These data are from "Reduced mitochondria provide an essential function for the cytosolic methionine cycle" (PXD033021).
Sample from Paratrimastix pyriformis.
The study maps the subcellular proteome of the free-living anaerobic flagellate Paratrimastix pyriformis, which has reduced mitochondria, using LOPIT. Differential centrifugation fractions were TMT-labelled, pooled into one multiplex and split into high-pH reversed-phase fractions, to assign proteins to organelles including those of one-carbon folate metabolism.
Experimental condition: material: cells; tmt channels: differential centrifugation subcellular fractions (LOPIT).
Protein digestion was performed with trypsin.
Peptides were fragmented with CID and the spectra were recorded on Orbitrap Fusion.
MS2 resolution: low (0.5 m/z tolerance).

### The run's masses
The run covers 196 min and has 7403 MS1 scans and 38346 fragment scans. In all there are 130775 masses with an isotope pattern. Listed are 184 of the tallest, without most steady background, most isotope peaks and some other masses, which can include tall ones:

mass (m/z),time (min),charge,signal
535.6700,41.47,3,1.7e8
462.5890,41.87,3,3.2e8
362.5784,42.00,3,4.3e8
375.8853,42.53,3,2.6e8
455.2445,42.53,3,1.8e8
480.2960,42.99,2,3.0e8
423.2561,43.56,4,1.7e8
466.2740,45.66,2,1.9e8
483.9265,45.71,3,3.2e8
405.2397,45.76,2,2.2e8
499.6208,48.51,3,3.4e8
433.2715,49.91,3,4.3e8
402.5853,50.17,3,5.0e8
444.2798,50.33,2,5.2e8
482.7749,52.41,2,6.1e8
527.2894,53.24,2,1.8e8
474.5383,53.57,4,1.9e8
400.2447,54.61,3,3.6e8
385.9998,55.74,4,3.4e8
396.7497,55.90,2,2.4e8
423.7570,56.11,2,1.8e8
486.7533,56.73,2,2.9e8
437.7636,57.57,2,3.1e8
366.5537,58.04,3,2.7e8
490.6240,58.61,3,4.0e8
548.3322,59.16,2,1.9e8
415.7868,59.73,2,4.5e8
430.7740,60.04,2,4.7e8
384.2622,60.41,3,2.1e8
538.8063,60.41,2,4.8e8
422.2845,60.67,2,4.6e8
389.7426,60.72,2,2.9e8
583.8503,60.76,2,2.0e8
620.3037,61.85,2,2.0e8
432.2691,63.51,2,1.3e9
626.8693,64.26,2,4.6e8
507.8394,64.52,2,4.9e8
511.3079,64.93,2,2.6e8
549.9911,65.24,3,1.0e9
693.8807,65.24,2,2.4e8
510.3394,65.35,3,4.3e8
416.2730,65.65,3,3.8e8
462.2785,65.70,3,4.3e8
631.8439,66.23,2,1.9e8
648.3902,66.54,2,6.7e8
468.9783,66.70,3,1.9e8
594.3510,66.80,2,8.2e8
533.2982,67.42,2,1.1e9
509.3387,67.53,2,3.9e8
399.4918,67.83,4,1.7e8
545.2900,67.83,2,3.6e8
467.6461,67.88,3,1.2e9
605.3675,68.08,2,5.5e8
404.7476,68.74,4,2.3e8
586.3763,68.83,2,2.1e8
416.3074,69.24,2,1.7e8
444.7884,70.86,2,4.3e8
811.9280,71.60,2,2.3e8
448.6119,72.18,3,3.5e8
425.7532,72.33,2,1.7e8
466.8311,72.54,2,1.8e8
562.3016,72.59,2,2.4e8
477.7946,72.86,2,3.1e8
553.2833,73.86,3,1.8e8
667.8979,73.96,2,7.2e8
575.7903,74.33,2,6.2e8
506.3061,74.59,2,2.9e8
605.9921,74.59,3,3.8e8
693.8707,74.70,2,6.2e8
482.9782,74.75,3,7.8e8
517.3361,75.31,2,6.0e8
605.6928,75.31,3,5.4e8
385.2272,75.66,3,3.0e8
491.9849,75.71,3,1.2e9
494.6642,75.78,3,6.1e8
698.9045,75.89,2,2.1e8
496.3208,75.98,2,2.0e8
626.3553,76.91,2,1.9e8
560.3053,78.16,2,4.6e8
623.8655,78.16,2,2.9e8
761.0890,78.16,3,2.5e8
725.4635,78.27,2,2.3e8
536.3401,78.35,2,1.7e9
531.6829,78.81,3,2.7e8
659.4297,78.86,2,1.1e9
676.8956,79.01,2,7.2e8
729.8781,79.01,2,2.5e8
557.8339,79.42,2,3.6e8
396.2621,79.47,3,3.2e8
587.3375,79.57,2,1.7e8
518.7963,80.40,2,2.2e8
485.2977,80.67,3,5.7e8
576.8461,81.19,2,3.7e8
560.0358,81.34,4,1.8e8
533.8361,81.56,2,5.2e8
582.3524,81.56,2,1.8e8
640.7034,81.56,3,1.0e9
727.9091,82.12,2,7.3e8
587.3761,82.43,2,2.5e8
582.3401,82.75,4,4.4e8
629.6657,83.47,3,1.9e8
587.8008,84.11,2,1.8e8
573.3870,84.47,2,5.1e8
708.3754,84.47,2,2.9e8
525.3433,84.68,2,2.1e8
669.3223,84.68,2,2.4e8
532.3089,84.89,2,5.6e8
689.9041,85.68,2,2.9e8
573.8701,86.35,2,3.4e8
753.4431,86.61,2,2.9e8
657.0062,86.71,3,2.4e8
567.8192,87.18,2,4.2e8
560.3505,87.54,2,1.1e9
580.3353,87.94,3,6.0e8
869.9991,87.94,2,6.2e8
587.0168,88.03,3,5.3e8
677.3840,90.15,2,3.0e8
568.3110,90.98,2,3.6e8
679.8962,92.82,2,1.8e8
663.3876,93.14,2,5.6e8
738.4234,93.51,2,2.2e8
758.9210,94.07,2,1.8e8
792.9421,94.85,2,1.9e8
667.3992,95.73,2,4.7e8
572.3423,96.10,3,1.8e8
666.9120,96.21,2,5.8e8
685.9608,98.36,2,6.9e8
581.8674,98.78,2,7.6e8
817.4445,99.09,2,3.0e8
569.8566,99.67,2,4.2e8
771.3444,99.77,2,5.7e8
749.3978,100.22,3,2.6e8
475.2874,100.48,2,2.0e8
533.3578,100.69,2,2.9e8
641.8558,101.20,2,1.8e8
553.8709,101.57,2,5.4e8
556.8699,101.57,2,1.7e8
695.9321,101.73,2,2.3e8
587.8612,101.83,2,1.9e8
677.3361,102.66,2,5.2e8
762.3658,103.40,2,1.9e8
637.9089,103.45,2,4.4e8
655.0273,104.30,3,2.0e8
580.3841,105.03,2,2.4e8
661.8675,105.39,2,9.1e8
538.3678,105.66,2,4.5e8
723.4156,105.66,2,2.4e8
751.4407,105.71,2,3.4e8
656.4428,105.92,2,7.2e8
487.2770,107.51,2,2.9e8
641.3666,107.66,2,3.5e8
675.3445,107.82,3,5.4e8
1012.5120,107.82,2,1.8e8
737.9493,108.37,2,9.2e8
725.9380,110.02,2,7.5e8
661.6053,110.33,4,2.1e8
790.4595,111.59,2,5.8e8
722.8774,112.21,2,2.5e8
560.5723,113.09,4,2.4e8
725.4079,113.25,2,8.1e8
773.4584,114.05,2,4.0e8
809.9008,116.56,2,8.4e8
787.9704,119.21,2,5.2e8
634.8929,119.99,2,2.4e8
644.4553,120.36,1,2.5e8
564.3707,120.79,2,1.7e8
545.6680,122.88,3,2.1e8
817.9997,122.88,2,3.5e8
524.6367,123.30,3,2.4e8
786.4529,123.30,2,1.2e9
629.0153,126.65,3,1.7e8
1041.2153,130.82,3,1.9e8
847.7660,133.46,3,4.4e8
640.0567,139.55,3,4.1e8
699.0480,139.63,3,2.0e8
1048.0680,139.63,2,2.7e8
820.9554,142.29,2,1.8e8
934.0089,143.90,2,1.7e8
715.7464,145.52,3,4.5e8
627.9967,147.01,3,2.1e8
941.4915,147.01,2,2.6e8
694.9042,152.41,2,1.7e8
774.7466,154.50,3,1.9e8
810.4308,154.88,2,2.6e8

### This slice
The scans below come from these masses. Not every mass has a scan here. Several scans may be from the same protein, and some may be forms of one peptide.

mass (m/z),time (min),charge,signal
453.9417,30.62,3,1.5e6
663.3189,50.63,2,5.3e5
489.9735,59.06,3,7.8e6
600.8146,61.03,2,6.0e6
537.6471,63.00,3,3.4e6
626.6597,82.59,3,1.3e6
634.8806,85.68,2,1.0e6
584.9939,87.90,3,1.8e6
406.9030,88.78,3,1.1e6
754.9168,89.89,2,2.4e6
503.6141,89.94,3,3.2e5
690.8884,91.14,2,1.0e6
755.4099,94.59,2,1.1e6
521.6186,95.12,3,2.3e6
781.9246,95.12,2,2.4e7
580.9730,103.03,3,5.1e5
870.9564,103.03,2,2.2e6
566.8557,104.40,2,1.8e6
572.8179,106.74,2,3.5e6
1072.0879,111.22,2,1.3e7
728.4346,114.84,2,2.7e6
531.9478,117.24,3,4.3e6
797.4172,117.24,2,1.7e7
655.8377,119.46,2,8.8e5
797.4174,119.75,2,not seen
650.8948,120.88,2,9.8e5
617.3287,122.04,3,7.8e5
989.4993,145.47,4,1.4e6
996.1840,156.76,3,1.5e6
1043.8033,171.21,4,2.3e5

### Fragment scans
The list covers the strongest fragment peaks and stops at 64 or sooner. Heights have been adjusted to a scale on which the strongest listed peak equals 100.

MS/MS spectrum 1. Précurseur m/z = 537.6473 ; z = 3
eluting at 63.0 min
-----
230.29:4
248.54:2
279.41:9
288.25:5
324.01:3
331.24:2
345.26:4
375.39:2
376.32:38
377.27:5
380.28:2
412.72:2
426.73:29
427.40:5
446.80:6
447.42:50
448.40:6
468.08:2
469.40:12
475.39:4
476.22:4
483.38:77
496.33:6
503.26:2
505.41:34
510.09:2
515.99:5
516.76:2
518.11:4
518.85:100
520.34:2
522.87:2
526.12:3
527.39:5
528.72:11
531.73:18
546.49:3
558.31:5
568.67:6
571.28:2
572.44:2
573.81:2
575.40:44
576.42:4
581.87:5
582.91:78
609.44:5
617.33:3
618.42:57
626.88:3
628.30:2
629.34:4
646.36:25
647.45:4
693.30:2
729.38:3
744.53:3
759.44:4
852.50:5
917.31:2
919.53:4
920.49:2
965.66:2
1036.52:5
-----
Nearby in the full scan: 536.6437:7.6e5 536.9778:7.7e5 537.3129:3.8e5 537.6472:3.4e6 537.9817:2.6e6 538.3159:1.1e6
Fragment annotation: y1 (376.32), y2 (447.42), y3 (575.40), y3++ (288.25), y4 (646.36), y5 (759.44), y5++ (380.28), y10++ (626.88), b2 (496.33), b3 (609.44), b6 (852.50), b6++ (426.73), b7 (965.66), b7++ (483.38), b8 (1036.52), b8++ (518.85), b9++ (582.91), b10++ (618.42), y3-H2O++ (279.41), a1 (331.24), parent-H2O+++ (531.73), y1 iso1 (377.27), y2 iso1 (448.40), y3 iso1 (576.42), y4 iso1 (647.45)
Shortlist:
  [TMT6plex]-EHLGGELAQAK[TMT6plex] | 99%
Protein: E3 ubiquitin-protein ligase HECTD1 (PAPYR_6347, A0ABQ8UI26)

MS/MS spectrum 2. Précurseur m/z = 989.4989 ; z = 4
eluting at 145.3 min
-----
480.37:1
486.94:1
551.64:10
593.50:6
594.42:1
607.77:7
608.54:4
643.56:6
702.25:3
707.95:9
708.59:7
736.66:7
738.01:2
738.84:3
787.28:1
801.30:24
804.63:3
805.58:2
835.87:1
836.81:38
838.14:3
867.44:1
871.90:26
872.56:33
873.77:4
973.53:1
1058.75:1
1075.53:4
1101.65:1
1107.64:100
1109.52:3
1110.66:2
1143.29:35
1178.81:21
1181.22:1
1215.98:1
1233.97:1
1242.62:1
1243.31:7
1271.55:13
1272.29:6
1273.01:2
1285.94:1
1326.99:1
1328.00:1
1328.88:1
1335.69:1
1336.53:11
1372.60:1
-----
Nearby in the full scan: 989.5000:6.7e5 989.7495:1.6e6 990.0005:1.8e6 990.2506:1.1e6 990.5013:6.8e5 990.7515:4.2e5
Fragment annotation: y23++ (1271.55), b3 (593.50), b5 (804.63), b8++ (551.64), b9++ (607.77), b10++ (643.56), b11++ (707.95), b12++ (736.66), b13++ (801.30), b14++ (836.81), b15++ (871.90), b3 iso1 (594.42), b5 iso1 (805.58)
Shortlist:
  [TMT6plex]-HLLPNPAELAEGEAAPM[Oxidation]PLFVADHAFEFGTQYAR | 90%
Protein: Uncharacterized protein (PAPYR_2234, A0ABQ8URQ0)

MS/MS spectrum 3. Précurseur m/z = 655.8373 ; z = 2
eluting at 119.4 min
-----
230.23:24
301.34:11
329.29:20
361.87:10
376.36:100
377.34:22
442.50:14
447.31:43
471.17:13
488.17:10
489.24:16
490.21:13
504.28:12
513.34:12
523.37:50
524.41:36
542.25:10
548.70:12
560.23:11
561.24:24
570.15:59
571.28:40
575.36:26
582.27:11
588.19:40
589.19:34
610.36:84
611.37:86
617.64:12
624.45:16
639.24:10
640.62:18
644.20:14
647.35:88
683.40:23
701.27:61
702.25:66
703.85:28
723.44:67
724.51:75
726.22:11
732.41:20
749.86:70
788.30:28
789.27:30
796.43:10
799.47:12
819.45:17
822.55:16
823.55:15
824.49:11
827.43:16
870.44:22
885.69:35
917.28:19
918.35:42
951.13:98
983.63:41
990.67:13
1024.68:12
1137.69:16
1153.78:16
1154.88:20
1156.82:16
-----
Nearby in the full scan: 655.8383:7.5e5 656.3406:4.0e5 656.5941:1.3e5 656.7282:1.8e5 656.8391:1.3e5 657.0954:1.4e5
Fragment annotation: no ion series assigned
Shortlist: none found

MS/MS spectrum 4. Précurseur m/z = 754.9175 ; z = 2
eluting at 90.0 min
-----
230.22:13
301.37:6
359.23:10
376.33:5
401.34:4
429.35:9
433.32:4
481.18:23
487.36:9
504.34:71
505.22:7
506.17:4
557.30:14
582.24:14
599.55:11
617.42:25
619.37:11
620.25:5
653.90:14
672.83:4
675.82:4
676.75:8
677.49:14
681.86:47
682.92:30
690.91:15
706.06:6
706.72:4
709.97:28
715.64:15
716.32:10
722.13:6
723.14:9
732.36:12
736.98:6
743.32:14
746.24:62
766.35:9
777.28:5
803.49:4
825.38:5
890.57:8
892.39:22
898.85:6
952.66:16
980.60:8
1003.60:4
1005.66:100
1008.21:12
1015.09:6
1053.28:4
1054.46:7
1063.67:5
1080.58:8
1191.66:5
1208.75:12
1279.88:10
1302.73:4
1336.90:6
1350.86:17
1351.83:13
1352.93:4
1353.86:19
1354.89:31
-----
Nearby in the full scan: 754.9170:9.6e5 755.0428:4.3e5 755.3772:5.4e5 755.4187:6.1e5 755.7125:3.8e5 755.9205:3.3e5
Fragment annotation: y2 (504.34), y3 (619.37), y4 (766.35), y5 (952.66), y6 (1080.58), y7 (1208.75), b1 (301.37), b2 (429.35), b3 (557.30), b4 (743.32), b5 (890.57), b6 (1005.66), b7++ (681.86), y2-NH3 (487.36), y6-NH3 (1063.67), y7-NH3 (1191.66), a2 (401.34), parent-H2O++ (746.24), y2 iso1 (505.22), y3 iso1 (620.25)
Shortlist:
  [TMT6plex]-AQQWFDK[TMT6plex]Q | 99%
Protein: 60S ribosomal protein L13a (PAPYR_5686, A0ABQ8UI61)

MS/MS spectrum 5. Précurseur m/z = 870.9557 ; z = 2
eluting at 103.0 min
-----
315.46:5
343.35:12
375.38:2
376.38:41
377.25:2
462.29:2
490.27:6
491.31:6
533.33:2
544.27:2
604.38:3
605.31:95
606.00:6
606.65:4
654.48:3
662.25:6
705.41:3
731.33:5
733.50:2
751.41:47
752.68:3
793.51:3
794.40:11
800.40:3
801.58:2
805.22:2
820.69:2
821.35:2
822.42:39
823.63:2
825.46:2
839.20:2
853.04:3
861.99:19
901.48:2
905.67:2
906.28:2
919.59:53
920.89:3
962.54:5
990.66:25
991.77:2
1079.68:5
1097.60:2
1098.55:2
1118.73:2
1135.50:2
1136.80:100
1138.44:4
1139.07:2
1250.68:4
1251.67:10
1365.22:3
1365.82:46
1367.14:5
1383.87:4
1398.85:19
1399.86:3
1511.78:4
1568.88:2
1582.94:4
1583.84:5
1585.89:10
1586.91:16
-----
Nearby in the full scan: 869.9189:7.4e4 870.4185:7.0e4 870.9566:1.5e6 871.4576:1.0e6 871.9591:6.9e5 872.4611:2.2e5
Fragment annotation: y1 (376.38), y3 (654.48), y4 (751.41), y6 (919.59), y7 (1079.68), y8 (1136.80), y9 (1251.67), y10 (1398.85), b1 (343.35), b2 (490.27), b3 (605.31), b7 (990.66), b9 (1250.68), b10 (1365.82), y4-H2O (733.50), y8-H2O (1118.73), a1 (315.46), a2 (462.29), a5 (794.40), a7 (962.54), y5 or b5 (822.42), parent-H2O++ (861.99), y1 iso1 (377.25), b7 iso1 (991.77), y10 iso1 (1399.86)
Shortlist:
  [TMT6plex]-IFDGC[Carbamidomethyl]PAPYDK[TMT6plex] | 99%
Protein: 60S ribosomal protein L13a (PAPYR_5686, A0ABQ8UI61)

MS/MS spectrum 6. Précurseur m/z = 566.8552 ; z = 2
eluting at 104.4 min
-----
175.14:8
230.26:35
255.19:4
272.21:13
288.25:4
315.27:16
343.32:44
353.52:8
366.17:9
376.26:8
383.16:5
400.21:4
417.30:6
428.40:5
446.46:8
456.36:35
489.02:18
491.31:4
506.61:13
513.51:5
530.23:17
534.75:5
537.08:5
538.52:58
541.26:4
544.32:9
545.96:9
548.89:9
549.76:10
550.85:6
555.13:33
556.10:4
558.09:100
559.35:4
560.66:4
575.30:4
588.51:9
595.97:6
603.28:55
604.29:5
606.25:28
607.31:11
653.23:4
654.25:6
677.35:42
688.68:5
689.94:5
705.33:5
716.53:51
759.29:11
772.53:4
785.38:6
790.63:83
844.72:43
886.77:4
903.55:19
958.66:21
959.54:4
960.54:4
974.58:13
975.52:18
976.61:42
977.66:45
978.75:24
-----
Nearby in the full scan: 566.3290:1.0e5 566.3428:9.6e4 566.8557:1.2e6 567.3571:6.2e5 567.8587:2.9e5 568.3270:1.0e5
Fragment annotation: y1 (175.14), y3 (417.30), y4 (530.23), y5 (677.35), y6 (790.63), b1 (343.32), b2 (456.36), b3 (603.28), b4 (716.53), b5 (844.72), b6 (958.66), y2-NH3 (272.21), y3-NH3 (400.21), y6-H2O (772.53), a1 (315.27), a2 (428.40), a3 (575.30), parent-H2O++ (558.09), b3 iso1 (604.29), b6 iso1 (959.54)
Shortlist:
  [TMT6plex]-LLFIQNR | 99%
Protein: EF-hand domain-containing protein (PAPYR_5839, A0ABQ8UKG3)

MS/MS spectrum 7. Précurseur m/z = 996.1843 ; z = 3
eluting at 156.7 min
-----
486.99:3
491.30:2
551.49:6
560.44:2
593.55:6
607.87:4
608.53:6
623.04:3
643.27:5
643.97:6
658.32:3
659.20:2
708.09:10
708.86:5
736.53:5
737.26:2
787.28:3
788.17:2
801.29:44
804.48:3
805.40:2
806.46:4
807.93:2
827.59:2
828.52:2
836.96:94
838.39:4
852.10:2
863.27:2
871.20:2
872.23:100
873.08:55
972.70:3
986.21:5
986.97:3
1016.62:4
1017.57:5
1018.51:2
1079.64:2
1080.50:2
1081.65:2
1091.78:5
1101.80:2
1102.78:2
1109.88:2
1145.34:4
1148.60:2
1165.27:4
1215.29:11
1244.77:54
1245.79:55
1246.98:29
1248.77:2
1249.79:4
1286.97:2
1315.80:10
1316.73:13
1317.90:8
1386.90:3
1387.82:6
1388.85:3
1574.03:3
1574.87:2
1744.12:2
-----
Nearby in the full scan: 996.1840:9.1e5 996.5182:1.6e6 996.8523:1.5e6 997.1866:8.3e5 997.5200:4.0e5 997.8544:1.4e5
Compared with scan 2, the neutral mass is about 968.44 Da lighter. Recurring here: scan 2's b3, b5, b8++, b11++, b12++, b13++ and b15++. Moved by the same mass, divided by the ion's charge: that scan's y23++ to 787.28 (y15++ here).
Fragment annotation: y5 (560.44), y7 (806.46), y9 (1016.62), y11 (1244.77), y11++ (623.04), y12 (1315.80), y13 (1386.90), y15++ (787.28), b3 (593.55), b5 (804.48), b7 (972.70), b7++ (486.99), b8 (1101.80), b8++ (551.49), b11++ (708.09), b12++ (736.53), b13++ (801.29), b15++ (872.23), b17++ (986.21), b22++ (1249.79), b14-H2O++ (827.59), b15-H2O++ (863.27), b5 iso1 (805.40), b8 iso1 (1102.78)
Shortlist:
  [TMT6plex]-HLLPNPAELAEGEAAPMPLFVADHAF | 99%
Protein: Uncharacterized protein (PAPYR_2234, A0ABQ8URQ0)

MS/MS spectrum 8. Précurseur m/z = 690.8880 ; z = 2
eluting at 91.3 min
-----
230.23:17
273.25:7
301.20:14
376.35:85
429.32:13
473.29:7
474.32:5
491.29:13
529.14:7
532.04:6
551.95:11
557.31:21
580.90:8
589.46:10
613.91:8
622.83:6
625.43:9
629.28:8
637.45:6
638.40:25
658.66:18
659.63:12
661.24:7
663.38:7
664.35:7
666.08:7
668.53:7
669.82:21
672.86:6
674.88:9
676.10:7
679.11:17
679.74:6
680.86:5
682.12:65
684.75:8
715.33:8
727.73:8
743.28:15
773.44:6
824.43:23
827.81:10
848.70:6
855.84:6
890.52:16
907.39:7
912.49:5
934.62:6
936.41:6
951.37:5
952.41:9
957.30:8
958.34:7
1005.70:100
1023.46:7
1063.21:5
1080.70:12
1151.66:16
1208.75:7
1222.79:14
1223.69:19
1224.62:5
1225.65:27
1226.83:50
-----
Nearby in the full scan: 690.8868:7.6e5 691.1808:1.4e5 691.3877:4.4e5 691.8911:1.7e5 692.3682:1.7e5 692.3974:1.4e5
Compared with scan 4, the neutral mass is about 128.06 Da lighter. The peaks in common include that scan's b1, b2, b3, b4, b5 and b6. Moved by the same mass: that scan's y2 to 376.35 (y1 here), y3 to 491.29 (y2 here), y4 to 638.40 (y3 here), y5 to 824.43 (y4 here), y6 to 952.41 (y5 here).
Fragment annotation: y1 (376.35), y2 (491.29), y3 (638.40), y4 (824.43), y5 (952.41), y6 (1080.70), b1 (301.20), b2 (429.32), b3 (557.31), b4 (743.28), b5 (890.52), b6 (1005.70), y2-H2O (473.29), y5-H2O (934.62), a1 (273.25), parent-H2O++ (682.12)
Shortlist:
  [TMT6plex]-AQQWFDK[TMT6plex] | 99%
Protein: 60S ribosomal protein L13a (PAPYR_5686, A0ABQ8UI61)

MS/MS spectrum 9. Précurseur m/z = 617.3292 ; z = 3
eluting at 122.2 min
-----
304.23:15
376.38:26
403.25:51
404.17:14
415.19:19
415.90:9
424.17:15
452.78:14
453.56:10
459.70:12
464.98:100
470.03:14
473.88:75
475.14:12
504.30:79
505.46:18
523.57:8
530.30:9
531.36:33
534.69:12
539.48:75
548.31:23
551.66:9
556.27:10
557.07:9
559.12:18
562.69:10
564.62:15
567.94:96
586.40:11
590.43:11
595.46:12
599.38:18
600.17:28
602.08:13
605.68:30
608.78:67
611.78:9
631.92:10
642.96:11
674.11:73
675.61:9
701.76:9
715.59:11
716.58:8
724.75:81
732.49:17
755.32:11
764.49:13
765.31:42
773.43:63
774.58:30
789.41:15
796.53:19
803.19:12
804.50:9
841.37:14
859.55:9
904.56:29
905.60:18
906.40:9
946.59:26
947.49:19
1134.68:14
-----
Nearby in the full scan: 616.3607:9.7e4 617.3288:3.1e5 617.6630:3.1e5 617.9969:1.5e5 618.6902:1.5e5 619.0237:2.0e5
Fragment annotation: y2 (304.23), y3 (403.25), y4 (504.30), y7 (773.43), y8 (904.56), y8++ (452.78), b7 (946.59), b7++ (473.88), b8++ (539.48), b9++ (567.94), b11++ (674.11), b12++ (724.75), b7-H2O++ (464.98), b8-H2O++ (530.30), b12-H2O++ (715.59), b4-H2O or y5-H2O (599.38), y3 iso1 (404.17), y4 iso1 (505.46), y7 iso1 (774.58), y8 iso1 (905.60), b7 iso1 (947.49)
Shortlist:
  [TMT6plex]-GLGC[Carbamidomethyl]ETVMGVLTVER | 90%
Protein: E3 ubiquitin-protein ligase HECTD1 (PAPYR_6347, A0ABQ8UI26)

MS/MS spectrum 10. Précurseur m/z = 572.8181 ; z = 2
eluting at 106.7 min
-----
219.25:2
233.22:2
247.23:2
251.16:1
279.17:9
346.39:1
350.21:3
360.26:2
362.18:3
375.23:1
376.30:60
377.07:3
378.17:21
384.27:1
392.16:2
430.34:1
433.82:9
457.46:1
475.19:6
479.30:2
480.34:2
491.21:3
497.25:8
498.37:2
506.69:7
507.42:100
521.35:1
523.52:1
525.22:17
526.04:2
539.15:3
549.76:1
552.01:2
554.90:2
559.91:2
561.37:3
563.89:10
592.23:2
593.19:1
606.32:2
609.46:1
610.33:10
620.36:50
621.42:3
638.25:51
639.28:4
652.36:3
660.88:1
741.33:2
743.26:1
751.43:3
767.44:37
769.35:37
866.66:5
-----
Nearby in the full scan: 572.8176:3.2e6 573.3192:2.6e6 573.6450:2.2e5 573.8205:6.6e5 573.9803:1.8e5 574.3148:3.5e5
Fragment annotation: y1 (376.30), y2 (507.42), y3 (620.36), y4 (767.44), y5 (866.66), y5++ (433.82), y6++ (491.21), b2 (279.17), b3 (378.17), b4 (525.22), b5 (638.25), b6 (769.35), b3-H2O (360.26), b6-H2O (751.43), a3 (350.21), a4 (497.25), a5 (610.33), parent-H2O++ (563.89), b4 iso1 (526.04), y3 iso1 (621.42), b5 iso1 (639.28)
Shortlist:
  YDVFLMK[TMT6plex] | 99%
Protein: 60S ribosomal protein L13a (PAPYR_5686, A0ABQ8UI61)

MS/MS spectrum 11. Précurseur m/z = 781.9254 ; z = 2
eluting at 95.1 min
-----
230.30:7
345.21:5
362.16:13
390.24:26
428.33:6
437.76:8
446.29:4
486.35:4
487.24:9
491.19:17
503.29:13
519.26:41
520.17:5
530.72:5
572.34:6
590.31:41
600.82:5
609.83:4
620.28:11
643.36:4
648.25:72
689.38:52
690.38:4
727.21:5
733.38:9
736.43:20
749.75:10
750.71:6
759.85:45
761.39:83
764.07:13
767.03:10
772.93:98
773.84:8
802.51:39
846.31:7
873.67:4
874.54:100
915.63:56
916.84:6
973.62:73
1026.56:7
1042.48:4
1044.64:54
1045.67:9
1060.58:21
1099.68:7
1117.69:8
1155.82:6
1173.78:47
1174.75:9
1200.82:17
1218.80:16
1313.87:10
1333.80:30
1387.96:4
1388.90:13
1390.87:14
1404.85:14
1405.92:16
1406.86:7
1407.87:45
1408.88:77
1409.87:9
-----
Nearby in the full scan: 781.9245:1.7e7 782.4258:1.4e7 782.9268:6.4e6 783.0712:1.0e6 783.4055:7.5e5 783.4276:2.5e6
Fragment annotation: y3 (345.21), y4 (446.29), y5 (503.29), y6 (590.31), y7 (689.38), y8 (802.51), y9 (915.63), y10 (1044.64), y11 (1173.78), b1 (390.24), b2 (519.26), b3 (648.25), b4 (761.39), b5 (874.54), b6 (973.62), b7 (1060.58), b8 (1117.69), b9 (1218.80), b11 (1388.90), y4-H2O (428.33), y5-NH3 (486.35), y6-H2O (572.34), y10-H2O (1026.56), y11-H2O (1155.82), b7-H2O (1042.48), b8-H2O (1099.68), b10-H2O (1313.87), a1 (362.16), a2 (491.19), a3 (620.28), a4 (733.38), parent-H2O++ (772.93), b2 iso1 (520.17), y7 iso1 (690.38), y10 iso1 (1045.67), y11 iso1 (1174.75)
Shortlist:
  [TMT6plex]-C[Carbamidomethyl]EELIVSGTIGR | 99%
Protein: 60S ribosomal protein L13a (PAPYR_5686, A0ABQ8UI61)

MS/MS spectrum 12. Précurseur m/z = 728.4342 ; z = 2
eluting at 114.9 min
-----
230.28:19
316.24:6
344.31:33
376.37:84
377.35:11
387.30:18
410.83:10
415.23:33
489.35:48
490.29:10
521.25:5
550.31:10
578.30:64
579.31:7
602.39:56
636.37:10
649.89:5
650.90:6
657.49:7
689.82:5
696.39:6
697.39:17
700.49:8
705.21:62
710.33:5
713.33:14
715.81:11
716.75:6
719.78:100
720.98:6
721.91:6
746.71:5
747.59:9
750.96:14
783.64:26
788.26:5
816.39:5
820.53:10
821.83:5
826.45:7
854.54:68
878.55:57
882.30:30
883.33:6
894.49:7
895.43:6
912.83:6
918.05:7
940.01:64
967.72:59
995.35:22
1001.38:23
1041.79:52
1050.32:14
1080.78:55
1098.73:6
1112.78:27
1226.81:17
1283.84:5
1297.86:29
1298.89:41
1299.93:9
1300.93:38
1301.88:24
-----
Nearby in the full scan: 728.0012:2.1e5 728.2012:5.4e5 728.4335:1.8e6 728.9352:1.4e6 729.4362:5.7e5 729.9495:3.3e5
Fragment annotation: y1 (376.37), y2 (489.35), y3 (602.39), y5 (878.55), y6 (1041.79), y7 (1112.78), b1 (344.31), b2 (415.23), b3 (578.30), b5 (854.54), b6 (967.72), b7 (1080.78), a1 (316.24), a2 (387.30), a3 (550.31), a4 (697.39), a5 (826.45), parent-H2O++ (719.78), y1 iso1 (377.35), y2 iso1 (490.29), b3 iso1 (579.31)
Shortlist:
  [TMT6plex]-NAYFELIK[TMT6plex] | 99%
Protein: Uncharacterized protein (PAPYR_8233, A0ABQ8UEF8)

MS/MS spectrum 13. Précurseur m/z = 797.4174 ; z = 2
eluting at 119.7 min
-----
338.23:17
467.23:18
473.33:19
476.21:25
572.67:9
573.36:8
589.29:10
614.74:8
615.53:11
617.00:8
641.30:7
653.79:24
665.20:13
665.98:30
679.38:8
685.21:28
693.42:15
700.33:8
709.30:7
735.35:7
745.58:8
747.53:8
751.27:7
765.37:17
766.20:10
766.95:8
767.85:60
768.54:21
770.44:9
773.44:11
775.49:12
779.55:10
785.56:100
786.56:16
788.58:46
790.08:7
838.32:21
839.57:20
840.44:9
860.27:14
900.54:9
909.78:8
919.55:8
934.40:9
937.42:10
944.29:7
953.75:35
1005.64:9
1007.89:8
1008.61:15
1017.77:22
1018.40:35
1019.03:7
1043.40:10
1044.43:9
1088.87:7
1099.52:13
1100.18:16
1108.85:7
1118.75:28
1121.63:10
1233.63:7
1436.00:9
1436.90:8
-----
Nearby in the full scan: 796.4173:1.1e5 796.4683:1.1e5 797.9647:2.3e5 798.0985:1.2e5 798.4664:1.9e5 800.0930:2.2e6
Fragment annotation: y6++ (338.23), y9 (934.40), y10 (1005.64), y11 (1118.75), b2 (476.21), b3 (589.29), b7 (919.55), b6-H2O (770.44)
Shortlist:
  [TMT6plex]-MDLAGAMNLSVSR | 99%
Protein: Uncharacterized protein (PAPYR_2234, A0ABQ8URQ0)

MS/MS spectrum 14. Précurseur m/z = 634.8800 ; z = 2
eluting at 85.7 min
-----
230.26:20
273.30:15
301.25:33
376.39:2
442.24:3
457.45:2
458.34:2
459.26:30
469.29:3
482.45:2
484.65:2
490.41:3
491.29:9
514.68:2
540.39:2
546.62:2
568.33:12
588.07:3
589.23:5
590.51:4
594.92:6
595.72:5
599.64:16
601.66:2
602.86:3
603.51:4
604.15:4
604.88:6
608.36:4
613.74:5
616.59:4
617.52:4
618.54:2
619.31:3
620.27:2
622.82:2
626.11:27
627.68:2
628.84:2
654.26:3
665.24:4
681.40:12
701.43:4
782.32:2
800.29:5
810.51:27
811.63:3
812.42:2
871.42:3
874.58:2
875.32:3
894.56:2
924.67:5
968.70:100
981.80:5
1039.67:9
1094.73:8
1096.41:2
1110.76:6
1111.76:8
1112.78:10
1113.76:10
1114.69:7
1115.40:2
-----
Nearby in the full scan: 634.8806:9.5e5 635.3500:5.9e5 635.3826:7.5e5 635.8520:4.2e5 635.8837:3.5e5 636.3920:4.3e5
Fragment annotation: y4 (459.26), y6 (701.43), y8 (871.42), y9 (968.70), b1 (301.25), b3 (469.29), b4 (568.33), b5 (681.40), b6 (810.51), b7 (924.67), b9 (1094.73), y4-NH3 (442.24), a1 (273.30), a4 (540.39), parent-H2O++ (626.11), b6 iso1 (811.63)
Shortlist:
  [TMT6plex]-APAVLENGLR | 99%
Protein: EF-hand domain-containing protein (PAPYR_5839, A0ABQ8UKG3)

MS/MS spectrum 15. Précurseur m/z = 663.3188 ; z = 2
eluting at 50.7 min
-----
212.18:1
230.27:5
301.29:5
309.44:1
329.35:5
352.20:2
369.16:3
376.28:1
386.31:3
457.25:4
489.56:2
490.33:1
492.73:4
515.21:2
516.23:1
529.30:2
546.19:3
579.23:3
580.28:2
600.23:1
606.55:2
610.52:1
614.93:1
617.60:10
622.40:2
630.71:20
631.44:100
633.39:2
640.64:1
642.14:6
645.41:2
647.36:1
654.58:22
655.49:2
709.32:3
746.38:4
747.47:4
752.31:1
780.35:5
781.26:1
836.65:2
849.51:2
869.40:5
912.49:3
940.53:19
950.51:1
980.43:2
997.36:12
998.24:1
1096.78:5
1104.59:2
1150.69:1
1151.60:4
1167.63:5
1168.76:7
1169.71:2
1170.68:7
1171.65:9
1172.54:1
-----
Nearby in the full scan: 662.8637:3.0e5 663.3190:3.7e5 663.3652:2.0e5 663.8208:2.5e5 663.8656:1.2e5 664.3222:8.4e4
Fragment annotation: y3 (386.31), y4 (546.19), y5 (709.32), y6 (869.40), y7 (997.36), b1 (329.35), b2 (457.25), b3 (617.60), b4 (780.35), b5 (940.53), b7 (1151.60), y7-NH3 (980.43), a1 (301.29), a5 (912.49), parent-H2O++ (654.58), b4 iso1 (781.26), y7 iso1 (998.24)
Shortlist:
  [TMT6plex]-VQC[Carbamidomethyl]YC[Carbamidomethyl]PNR | 99%
Protein: E3 ubiquitin-protein ligase HECTD1 (PAPYR_6347, A0ABQ8UI26)

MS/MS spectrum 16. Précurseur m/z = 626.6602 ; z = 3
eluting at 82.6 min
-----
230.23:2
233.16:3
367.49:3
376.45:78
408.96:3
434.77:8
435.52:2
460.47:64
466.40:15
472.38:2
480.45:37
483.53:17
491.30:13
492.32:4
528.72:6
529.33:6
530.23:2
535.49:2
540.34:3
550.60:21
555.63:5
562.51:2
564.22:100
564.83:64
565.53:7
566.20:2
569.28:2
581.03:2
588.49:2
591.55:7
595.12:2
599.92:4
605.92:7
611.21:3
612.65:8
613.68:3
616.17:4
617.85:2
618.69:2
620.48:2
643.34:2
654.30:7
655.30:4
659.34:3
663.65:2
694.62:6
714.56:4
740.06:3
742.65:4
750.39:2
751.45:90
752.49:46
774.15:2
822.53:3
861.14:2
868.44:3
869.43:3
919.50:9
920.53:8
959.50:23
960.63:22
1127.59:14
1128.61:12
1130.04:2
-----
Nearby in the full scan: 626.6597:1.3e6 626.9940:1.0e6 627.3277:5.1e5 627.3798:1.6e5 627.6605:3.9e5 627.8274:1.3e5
Compared with scan 5, this peptide measures about 137.06 Da heavier. Recurring here: scan 5's y3, y4 and y6. Moved by the same mass: scan 5's b7 to 1127.59 (b8 here).
Fragment annotation: y2 (491.30), y3 (654.30), y4 (751.45), y5 (822.53), y6 (919.50), y6++ (460.47), y7++ (540.34), b6 (959.50), b6++ (480.45), b7++ (528.72), b8 (1127.59), b8++ (564.22), b9++ (612.65), y1 or y4++ (376.45), y2 iso1 (492.32), y4 iso1 (752.49), b8 iso1 (1128.61)
Shortlist:
  [TMT6plex]-HIFDGC[Carbamidomethyl]PAPYDK[TMT6plex] | 99%
Protein: 60S ribosomal protein L13a (PAPYR_5686, A0ABQ8UI61)

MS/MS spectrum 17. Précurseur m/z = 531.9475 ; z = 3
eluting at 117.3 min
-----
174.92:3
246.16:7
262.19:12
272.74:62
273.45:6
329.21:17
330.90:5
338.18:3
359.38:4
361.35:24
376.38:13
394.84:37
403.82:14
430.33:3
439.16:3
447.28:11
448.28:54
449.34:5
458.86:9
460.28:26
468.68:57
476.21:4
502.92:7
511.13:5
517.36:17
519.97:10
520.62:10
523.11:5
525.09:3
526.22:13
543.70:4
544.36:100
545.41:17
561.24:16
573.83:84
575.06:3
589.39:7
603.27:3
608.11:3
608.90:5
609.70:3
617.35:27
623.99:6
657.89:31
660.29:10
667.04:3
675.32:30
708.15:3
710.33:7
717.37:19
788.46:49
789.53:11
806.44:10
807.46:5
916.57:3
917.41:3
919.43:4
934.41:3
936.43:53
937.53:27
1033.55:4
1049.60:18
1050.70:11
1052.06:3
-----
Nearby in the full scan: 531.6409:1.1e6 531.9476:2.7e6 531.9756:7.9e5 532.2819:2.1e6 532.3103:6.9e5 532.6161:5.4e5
The same neutral mass as scan 13, in a different charge state, but 2 min earlier. Shared peaks include scan 13's b2, b3, b7, y6++ and y9.
Fragment annotation: y2 (262.19), y4 (448.28), y5 (561.24), y6 (675.32), y6++ (338.18), y7 (806.44), y7++ (403.82), y8++ (439.16), y9 (934.41), b2 (476.21), b3 (589.39), b4 (660.29), b5 (717.37), b6 (788.46), b6++ (394.84), b7 (919.43), b7++ (460.28), b8 (1033.55), b8++ (517.36), b9++ (573.83), b11++ (667.04), y5-NH3 (544.36), y6-H2O++ (329.21), y9-H2O++ (458.86), b11-H2O++ (657.89), y3 or b1 (361.35), y12++ or b10++ (617.35), parent-H2O+++ (526.22), y4 iso1 (449.34), y5-NH3 iso1 (545.41), b6 iso1 (789.53), y7 iso1 (807.46)
Shortlist:
  [TMT6plex]-MDLAGAMNLSVSR | 99%
Protein: Uncharacterized protein (PAPYR_2234, A0ABQ8URQ0)

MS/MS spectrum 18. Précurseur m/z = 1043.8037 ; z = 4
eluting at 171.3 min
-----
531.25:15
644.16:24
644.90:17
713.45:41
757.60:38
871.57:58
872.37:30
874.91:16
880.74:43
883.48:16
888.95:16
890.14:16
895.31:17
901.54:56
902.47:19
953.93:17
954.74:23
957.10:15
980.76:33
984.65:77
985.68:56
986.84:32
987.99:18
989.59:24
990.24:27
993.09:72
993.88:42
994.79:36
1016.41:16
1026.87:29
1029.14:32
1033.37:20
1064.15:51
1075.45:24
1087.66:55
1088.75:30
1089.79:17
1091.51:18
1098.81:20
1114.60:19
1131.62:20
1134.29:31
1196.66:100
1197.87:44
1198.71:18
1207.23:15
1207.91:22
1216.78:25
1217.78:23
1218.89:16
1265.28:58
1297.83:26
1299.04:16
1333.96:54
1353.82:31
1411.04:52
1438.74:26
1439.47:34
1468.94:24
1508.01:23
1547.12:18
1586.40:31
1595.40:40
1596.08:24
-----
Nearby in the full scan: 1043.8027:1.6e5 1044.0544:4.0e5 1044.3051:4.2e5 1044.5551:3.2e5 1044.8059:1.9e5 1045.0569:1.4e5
Fragment annotation: y6 (713.45), y8 (901.54), y9 (1087.66), y10 (1216.78), y11 (1353.82), y21++ (1207.23), y26+++ (993.09), b3 (531.25), b5 (757.60), b6 (871.57), b7 (984.65), b9 (1196.66), b10 (1297.83), b12 (1508.01), b14++ (880.74), b16++ (989.59), b19++ (1131.62), b27+++ (1091.51), b6 iso1 (872.37), y8 iso1 (902.47), b7 iso1 (985.68), y9 iso1 (1088.75), y10 iso1 (1217.78)
Shortlist:
  [TMT6plex]-ISTLINLPDTPLHDFALGLETNVDHEWSTPLNTIR | 99%
Protein: Uncharacterized protein (PAPYR_2234, A0ABQ8URQ0)

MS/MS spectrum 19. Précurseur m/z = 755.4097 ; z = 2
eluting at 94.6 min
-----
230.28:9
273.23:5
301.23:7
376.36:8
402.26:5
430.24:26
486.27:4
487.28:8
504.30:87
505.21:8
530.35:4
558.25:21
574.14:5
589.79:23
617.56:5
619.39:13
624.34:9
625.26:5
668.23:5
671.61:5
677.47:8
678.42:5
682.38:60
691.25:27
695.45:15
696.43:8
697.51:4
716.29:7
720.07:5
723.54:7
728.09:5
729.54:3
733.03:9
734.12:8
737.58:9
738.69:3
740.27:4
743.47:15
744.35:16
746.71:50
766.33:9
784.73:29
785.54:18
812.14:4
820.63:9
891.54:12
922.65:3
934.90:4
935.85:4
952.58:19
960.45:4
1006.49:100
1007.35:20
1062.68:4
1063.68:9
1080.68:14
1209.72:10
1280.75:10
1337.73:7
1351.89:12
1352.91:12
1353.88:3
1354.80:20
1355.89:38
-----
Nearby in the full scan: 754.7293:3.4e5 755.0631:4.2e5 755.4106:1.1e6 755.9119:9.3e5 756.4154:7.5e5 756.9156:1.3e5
Relative to scan 4, the neutral mass is about 0.98 Da heavier. Shared peaks include scan 4's b1, y2, y3, y4, y5 and y6.
Fragment annotation: y2 (504.30), y3 (619.39), y4 (766.33), y5 (952.58), y6 (1080.68), y7 (1209.72), b1 (301.23), b2 (430.24), b3 (558.25), b4 (744.35), b5 (891.54), b6 (1006.49), b7++ (682.38), y2-H2O (486.27), y2-NH3 (487.28), y6-H2O (1062.68), a1 (273.23), a2 (402.26), a3 (530.35), parent-H2O++ (746.71), y2 iso1 (505.21), b6 iso1 (1007.35)
Shortlist:
  [TMT6plex]-AQ[Deamidated]QWFDK[TMT6plex]Q | 99%
Protein: 60S ribosomal protein L13a (PAPYR_5686, A0ABQ8UI61)

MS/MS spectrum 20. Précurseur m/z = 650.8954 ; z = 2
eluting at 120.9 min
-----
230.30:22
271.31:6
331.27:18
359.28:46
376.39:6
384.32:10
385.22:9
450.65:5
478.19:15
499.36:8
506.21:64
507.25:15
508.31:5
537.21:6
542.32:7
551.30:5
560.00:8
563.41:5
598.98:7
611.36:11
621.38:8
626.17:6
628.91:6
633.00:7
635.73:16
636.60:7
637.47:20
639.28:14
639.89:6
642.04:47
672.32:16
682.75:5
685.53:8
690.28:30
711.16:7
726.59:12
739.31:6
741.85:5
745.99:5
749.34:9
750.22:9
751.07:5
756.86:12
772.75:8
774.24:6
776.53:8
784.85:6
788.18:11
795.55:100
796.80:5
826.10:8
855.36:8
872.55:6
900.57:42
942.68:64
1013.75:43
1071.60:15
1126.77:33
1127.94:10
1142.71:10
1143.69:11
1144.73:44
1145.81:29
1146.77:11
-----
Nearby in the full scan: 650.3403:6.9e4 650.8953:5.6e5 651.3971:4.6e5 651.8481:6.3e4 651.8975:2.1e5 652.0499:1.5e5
Fragment annotation: y5 (611.36), y7 (795.55), y8 (942.68), b1 (359.28), b2 (506.21), b4 (690.28), b6 (900.57), b7 (1013.75), b8 (1126.77), y2-NH3 (271.31), y3-NH3 (384.32), b4-H2O (672.32), a1 (331.27), a6 (872.55), parent-H2O++ (642.04), b2 iso1 (507.25), b8 iso1 (1127.94)
Shortlist:
  [TMT6plex]-EFPSPLLLR | 85%
Protein: GTPase-activating protein gyp1 (PAPYR_5614, A0ABQ8UPK7)

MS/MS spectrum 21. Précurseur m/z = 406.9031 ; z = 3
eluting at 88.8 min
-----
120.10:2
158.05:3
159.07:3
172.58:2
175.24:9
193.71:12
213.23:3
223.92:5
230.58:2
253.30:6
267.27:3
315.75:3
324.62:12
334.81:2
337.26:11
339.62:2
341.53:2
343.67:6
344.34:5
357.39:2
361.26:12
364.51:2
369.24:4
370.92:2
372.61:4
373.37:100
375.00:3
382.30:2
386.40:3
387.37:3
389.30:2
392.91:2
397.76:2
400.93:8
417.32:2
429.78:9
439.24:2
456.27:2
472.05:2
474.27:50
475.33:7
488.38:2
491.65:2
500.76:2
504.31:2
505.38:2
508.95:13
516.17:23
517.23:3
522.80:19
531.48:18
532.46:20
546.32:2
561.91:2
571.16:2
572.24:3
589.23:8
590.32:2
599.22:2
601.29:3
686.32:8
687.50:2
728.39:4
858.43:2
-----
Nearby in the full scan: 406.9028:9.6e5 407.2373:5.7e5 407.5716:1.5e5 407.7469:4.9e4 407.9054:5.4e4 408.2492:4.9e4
Fragment annotation: y1 (175.24), y2 (361.26), y3 (474.27), y4 (589.23), y5 (686.32), y5++ (343.67), y6++ (417.32), b1 (386.40), b1++ (193.71), b4++ (373.37), b5++ (429.78), b6++ (522.80), y1-NH3 (158.05), b2-NH3 (516.17), a2 (505.38), imm(W) (159.07), y3 iso1 (475.33), b2-NH3 iso1 (517.23), y4 iso1 (590.32), y5 iso1 (687.50)
Shortlist:
  [TMT6plex]-RFPDLWR | 95%
Protein: EF-hand domain-containing protein (PAPYR_5839, A0ABQ8UKG3)

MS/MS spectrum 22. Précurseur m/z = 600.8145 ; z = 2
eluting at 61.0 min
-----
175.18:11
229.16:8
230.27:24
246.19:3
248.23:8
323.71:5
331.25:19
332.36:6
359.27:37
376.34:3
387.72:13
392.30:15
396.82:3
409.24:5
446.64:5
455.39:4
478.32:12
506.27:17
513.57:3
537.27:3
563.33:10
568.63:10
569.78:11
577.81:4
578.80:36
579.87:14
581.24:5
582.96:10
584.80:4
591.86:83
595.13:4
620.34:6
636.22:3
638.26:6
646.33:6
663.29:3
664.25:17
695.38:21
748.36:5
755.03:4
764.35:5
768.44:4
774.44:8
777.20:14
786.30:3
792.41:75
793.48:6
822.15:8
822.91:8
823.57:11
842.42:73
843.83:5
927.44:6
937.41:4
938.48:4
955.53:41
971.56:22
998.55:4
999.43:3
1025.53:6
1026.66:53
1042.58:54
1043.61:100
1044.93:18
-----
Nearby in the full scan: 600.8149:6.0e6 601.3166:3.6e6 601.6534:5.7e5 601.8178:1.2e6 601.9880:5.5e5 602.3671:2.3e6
Fragment annotation: y1 (175.18), y2 (246.19), y3 (409.24), y4 (537.27), y5 (638.26), y6 (695.38), y7 (842.42), b1 (359.27), b2 (506.27), b3 (563.33), b4 (664.25), b5 (792.41), b6 (955.53), b7 (1026.66), y2-NH3 (229.16), y3-NH3 (392.30), y5-H2O (620.34), b4-H2O (646.33), b5-H2O (774.44), b6-H2O (937.41), a1 (331.25), a2 (478.32), a7 (998.55), parent-H2O++ (591.86), b5 iso1 (793.48)
Shortlist:
  [TMT6plex]-EFGTQYAR | 99%
Protein: Uncharacterized protein (PAPYR_2234, A0ABQ8URQ0)

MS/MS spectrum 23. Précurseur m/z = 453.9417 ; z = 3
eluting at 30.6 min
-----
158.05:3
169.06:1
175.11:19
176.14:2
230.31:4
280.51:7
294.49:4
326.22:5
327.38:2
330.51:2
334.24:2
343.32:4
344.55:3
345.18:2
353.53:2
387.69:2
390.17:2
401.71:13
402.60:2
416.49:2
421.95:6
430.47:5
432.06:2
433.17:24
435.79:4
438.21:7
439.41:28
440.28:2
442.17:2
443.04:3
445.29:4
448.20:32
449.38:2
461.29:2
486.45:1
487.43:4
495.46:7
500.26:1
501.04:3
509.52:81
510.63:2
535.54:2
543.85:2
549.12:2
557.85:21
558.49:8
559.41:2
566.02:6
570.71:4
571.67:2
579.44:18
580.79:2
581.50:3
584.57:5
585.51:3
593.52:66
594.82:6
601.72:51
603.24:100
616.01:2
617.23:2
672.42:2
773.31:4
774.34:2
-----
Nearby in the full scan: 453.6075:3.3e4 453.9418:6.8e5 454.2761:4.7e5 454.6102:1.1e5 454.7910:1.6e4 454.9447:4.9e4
Fragment annotation: y1 (175.11), y3 (343.32), y6 (672.42), y7 (773.31), b3++ (401.71), b5++ (509.52), b6++ (557.85), b7++ (593.52), parent-H2O+++ (448.20), y7 iso1 (774.34)
Shortlist:
  [TMT6plex]-K[TMT6plex]TNTNPAR | 80%
Protein: 60S ribosomal protein L13a (PAPYR_5686, A0ABQ8UI61), if the peptide is right

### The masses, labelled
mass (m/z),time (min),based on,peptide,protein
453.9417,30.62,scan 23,[TMT6plex]-K[TMT6plex]TNTNPAR (uncertain),"60S ribosomal protein L13a (A0ABQ8UI61), if the peptide is right"
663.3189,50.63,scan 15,[TMT6plex]-VQC[Carbamidomethyl]YC[Carbamidomethyl]PNR,E3 ubiquitin-protein ligase HECTD1 (A0ABQ8UI26)
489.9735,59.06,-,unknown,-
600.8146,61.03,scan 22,[TMT6plex]-EFGTQYAR,Uncharacterized protein (A0ABQ8URQ0)
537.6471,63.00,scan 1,[TMT6plex]-EHLGGELAQAK[TMT6plex],E3 ubiquitin-protein ligase HECTD1 (A0ABQ8UI26)
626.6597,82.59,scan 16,[TMT6plex]-HIFDGC[Carbamidomethyl]PAPYDK[TMT6plex],60S ribosomal protein L13a (A0ABQ8UI61)
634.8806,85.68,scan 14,[TMT6plex]-APAVLENGLR,EF-hand domain-containing protein (A0ABQ8UKG3)
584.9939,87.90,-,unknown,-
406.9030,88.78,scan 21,[TMT6plex]-RFPDLWR,EF-hand domain-containing protein (A0ABQ8UKG3)
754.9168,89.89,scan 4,[TMT6plex]-AQQWFDK[TMT6plex]Q,60S ribosomal protein L13a (A0ABQ8UI61)
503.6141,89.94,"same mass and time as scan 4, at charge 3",[TMT6plex]-AQQWFDK[TMT6plex]Q,60S ribosomal protein L13a (A0ABQ8UI61)
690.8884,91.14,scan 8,[TMT6plex]-AQQWFDK[TMT6plex],60S ribosomal protein L13a (A0ABQ8UI61)
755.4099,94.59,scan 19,[TMT6plex]-AQ[Deamidated]QWFDK[TMT6plex]Q,60S ribosomal protein L13a (A0ABQ8UI61)
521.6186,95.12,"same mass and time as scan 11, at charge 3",[TMT6plex]-C[Carbamidomethyl]EELIVSGTIGR,60S ribosomal protein L13a (A0ABQ8UI61)
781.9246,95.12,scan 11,[TMT6plex]-C[Carbamidomethyl]EELIVSGTIGR,60S ribosomal protein L13a (A0ABQ8UI61)
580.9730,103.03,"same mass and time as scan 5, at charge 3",[TMT6plex]-IFDGC[Carbamidomethyl]PAPYDK[TMT6plex],60S ribosomal protein L13a (A0ABQ8UI61)
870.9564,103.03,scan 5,[TMT6plex]-IFDGC[Carbamidomethyl]PAPYDK[TMT6plex],60S ribosomal protein L13a (A0ABQ8UI61)
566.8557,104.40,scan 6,[TMT6plex]-LLFIQNR,EF-hand domain-containing protein (A0ABQ8UKG3)
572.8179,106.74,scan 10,YDVFLMK[TMT6plex],60S ribosomal protein L13a (A0ABQ8UI61)
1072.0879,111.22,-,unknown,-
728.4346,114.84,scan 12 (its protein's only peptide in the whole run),[TMT6plex]-NAYFELIK[TMT6plex],Uncharacterized protein (A0ABQ8UEF8) (rests on one peptide)
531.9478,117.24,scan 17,[TMT6plex]-MDLAGAMNLSVSR,Uncharacterized protein (A0ABQ8URQ0)
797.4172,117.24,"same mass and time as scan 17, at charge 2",[TMT6plex]-MDLAGAMNLSVSR,Uncharacterized protein (A0ABQ8URQ0)
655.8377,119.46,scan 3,unknown,-
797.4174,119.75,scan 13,[TMT6plex]-MDLAGAMNLSVSR,Uncharacterized protein (A0ABQ8URQ0)
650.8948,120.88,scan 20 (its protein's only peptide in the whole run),[TMT6plex]-EFPSPLLLR,GTPase-activating protein gyp1 (A0ABQ8UPK7) (rests on one peptide)
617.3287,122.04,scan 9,[TMT6plex]-GLGC[Carbamidomethyl]ETVMGVLTVER,E3 ubiquitin-protein ligase HECTD1 (A0ABQ8UI26)
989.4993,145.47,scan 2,[TMT6plex]-HLLPNPAELAEGEAAPM[Oxidation]PLFVADHAFEFGTQYAR,Uncharacterized protein (A0ABQ8URQ0)
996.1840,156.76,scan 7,[TMT6plex]-HLLPNPAELAEGEAAPMPLFVADHAF,Uncharacterized protein (A0ABQ8URQ0)
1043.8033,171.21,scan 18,[TMT6plex]-ISTLINLPDTPLHDFALGLETNVDHEWSTPLNTIR,Uncharacterized protein (A0ABQ8URQ0)

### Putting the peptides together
- Scans 1, 9 and 15: 3 peptides of E3 ubiquitin-protein ligase HECTD1 (PAPYR_6347, A0ABQ8UI26). These scans cover residues 93-115 and 259-269 of its 574 residues.
- Scans 2, 7, 13, 17, 18 and 22: 5 peptides of Uncharacterized protein (PAPYR_2234, A0ABQ8URQ0). These scans cover residues 128-162, 211-244 and 253-265 of its 316 residues.
- Scans 4, 5, 8, 10, 11, 16 and 19: 6 peptides of 60S ribosomal protein L13a (PAPYR_5686, A0ABQ8UI61). These scans cover residues 54-65, 70-76, 119-130 and 180-187 of its 187 residues. Scan 23 may belong here too.
- Scans 6, 14 and 21: 3 peptides of EF-hand domain-containing protein (PAPYR_5839, A0ABQ8UKG3). These scans cover residues 220-226 and 398-414 of its 465 residues.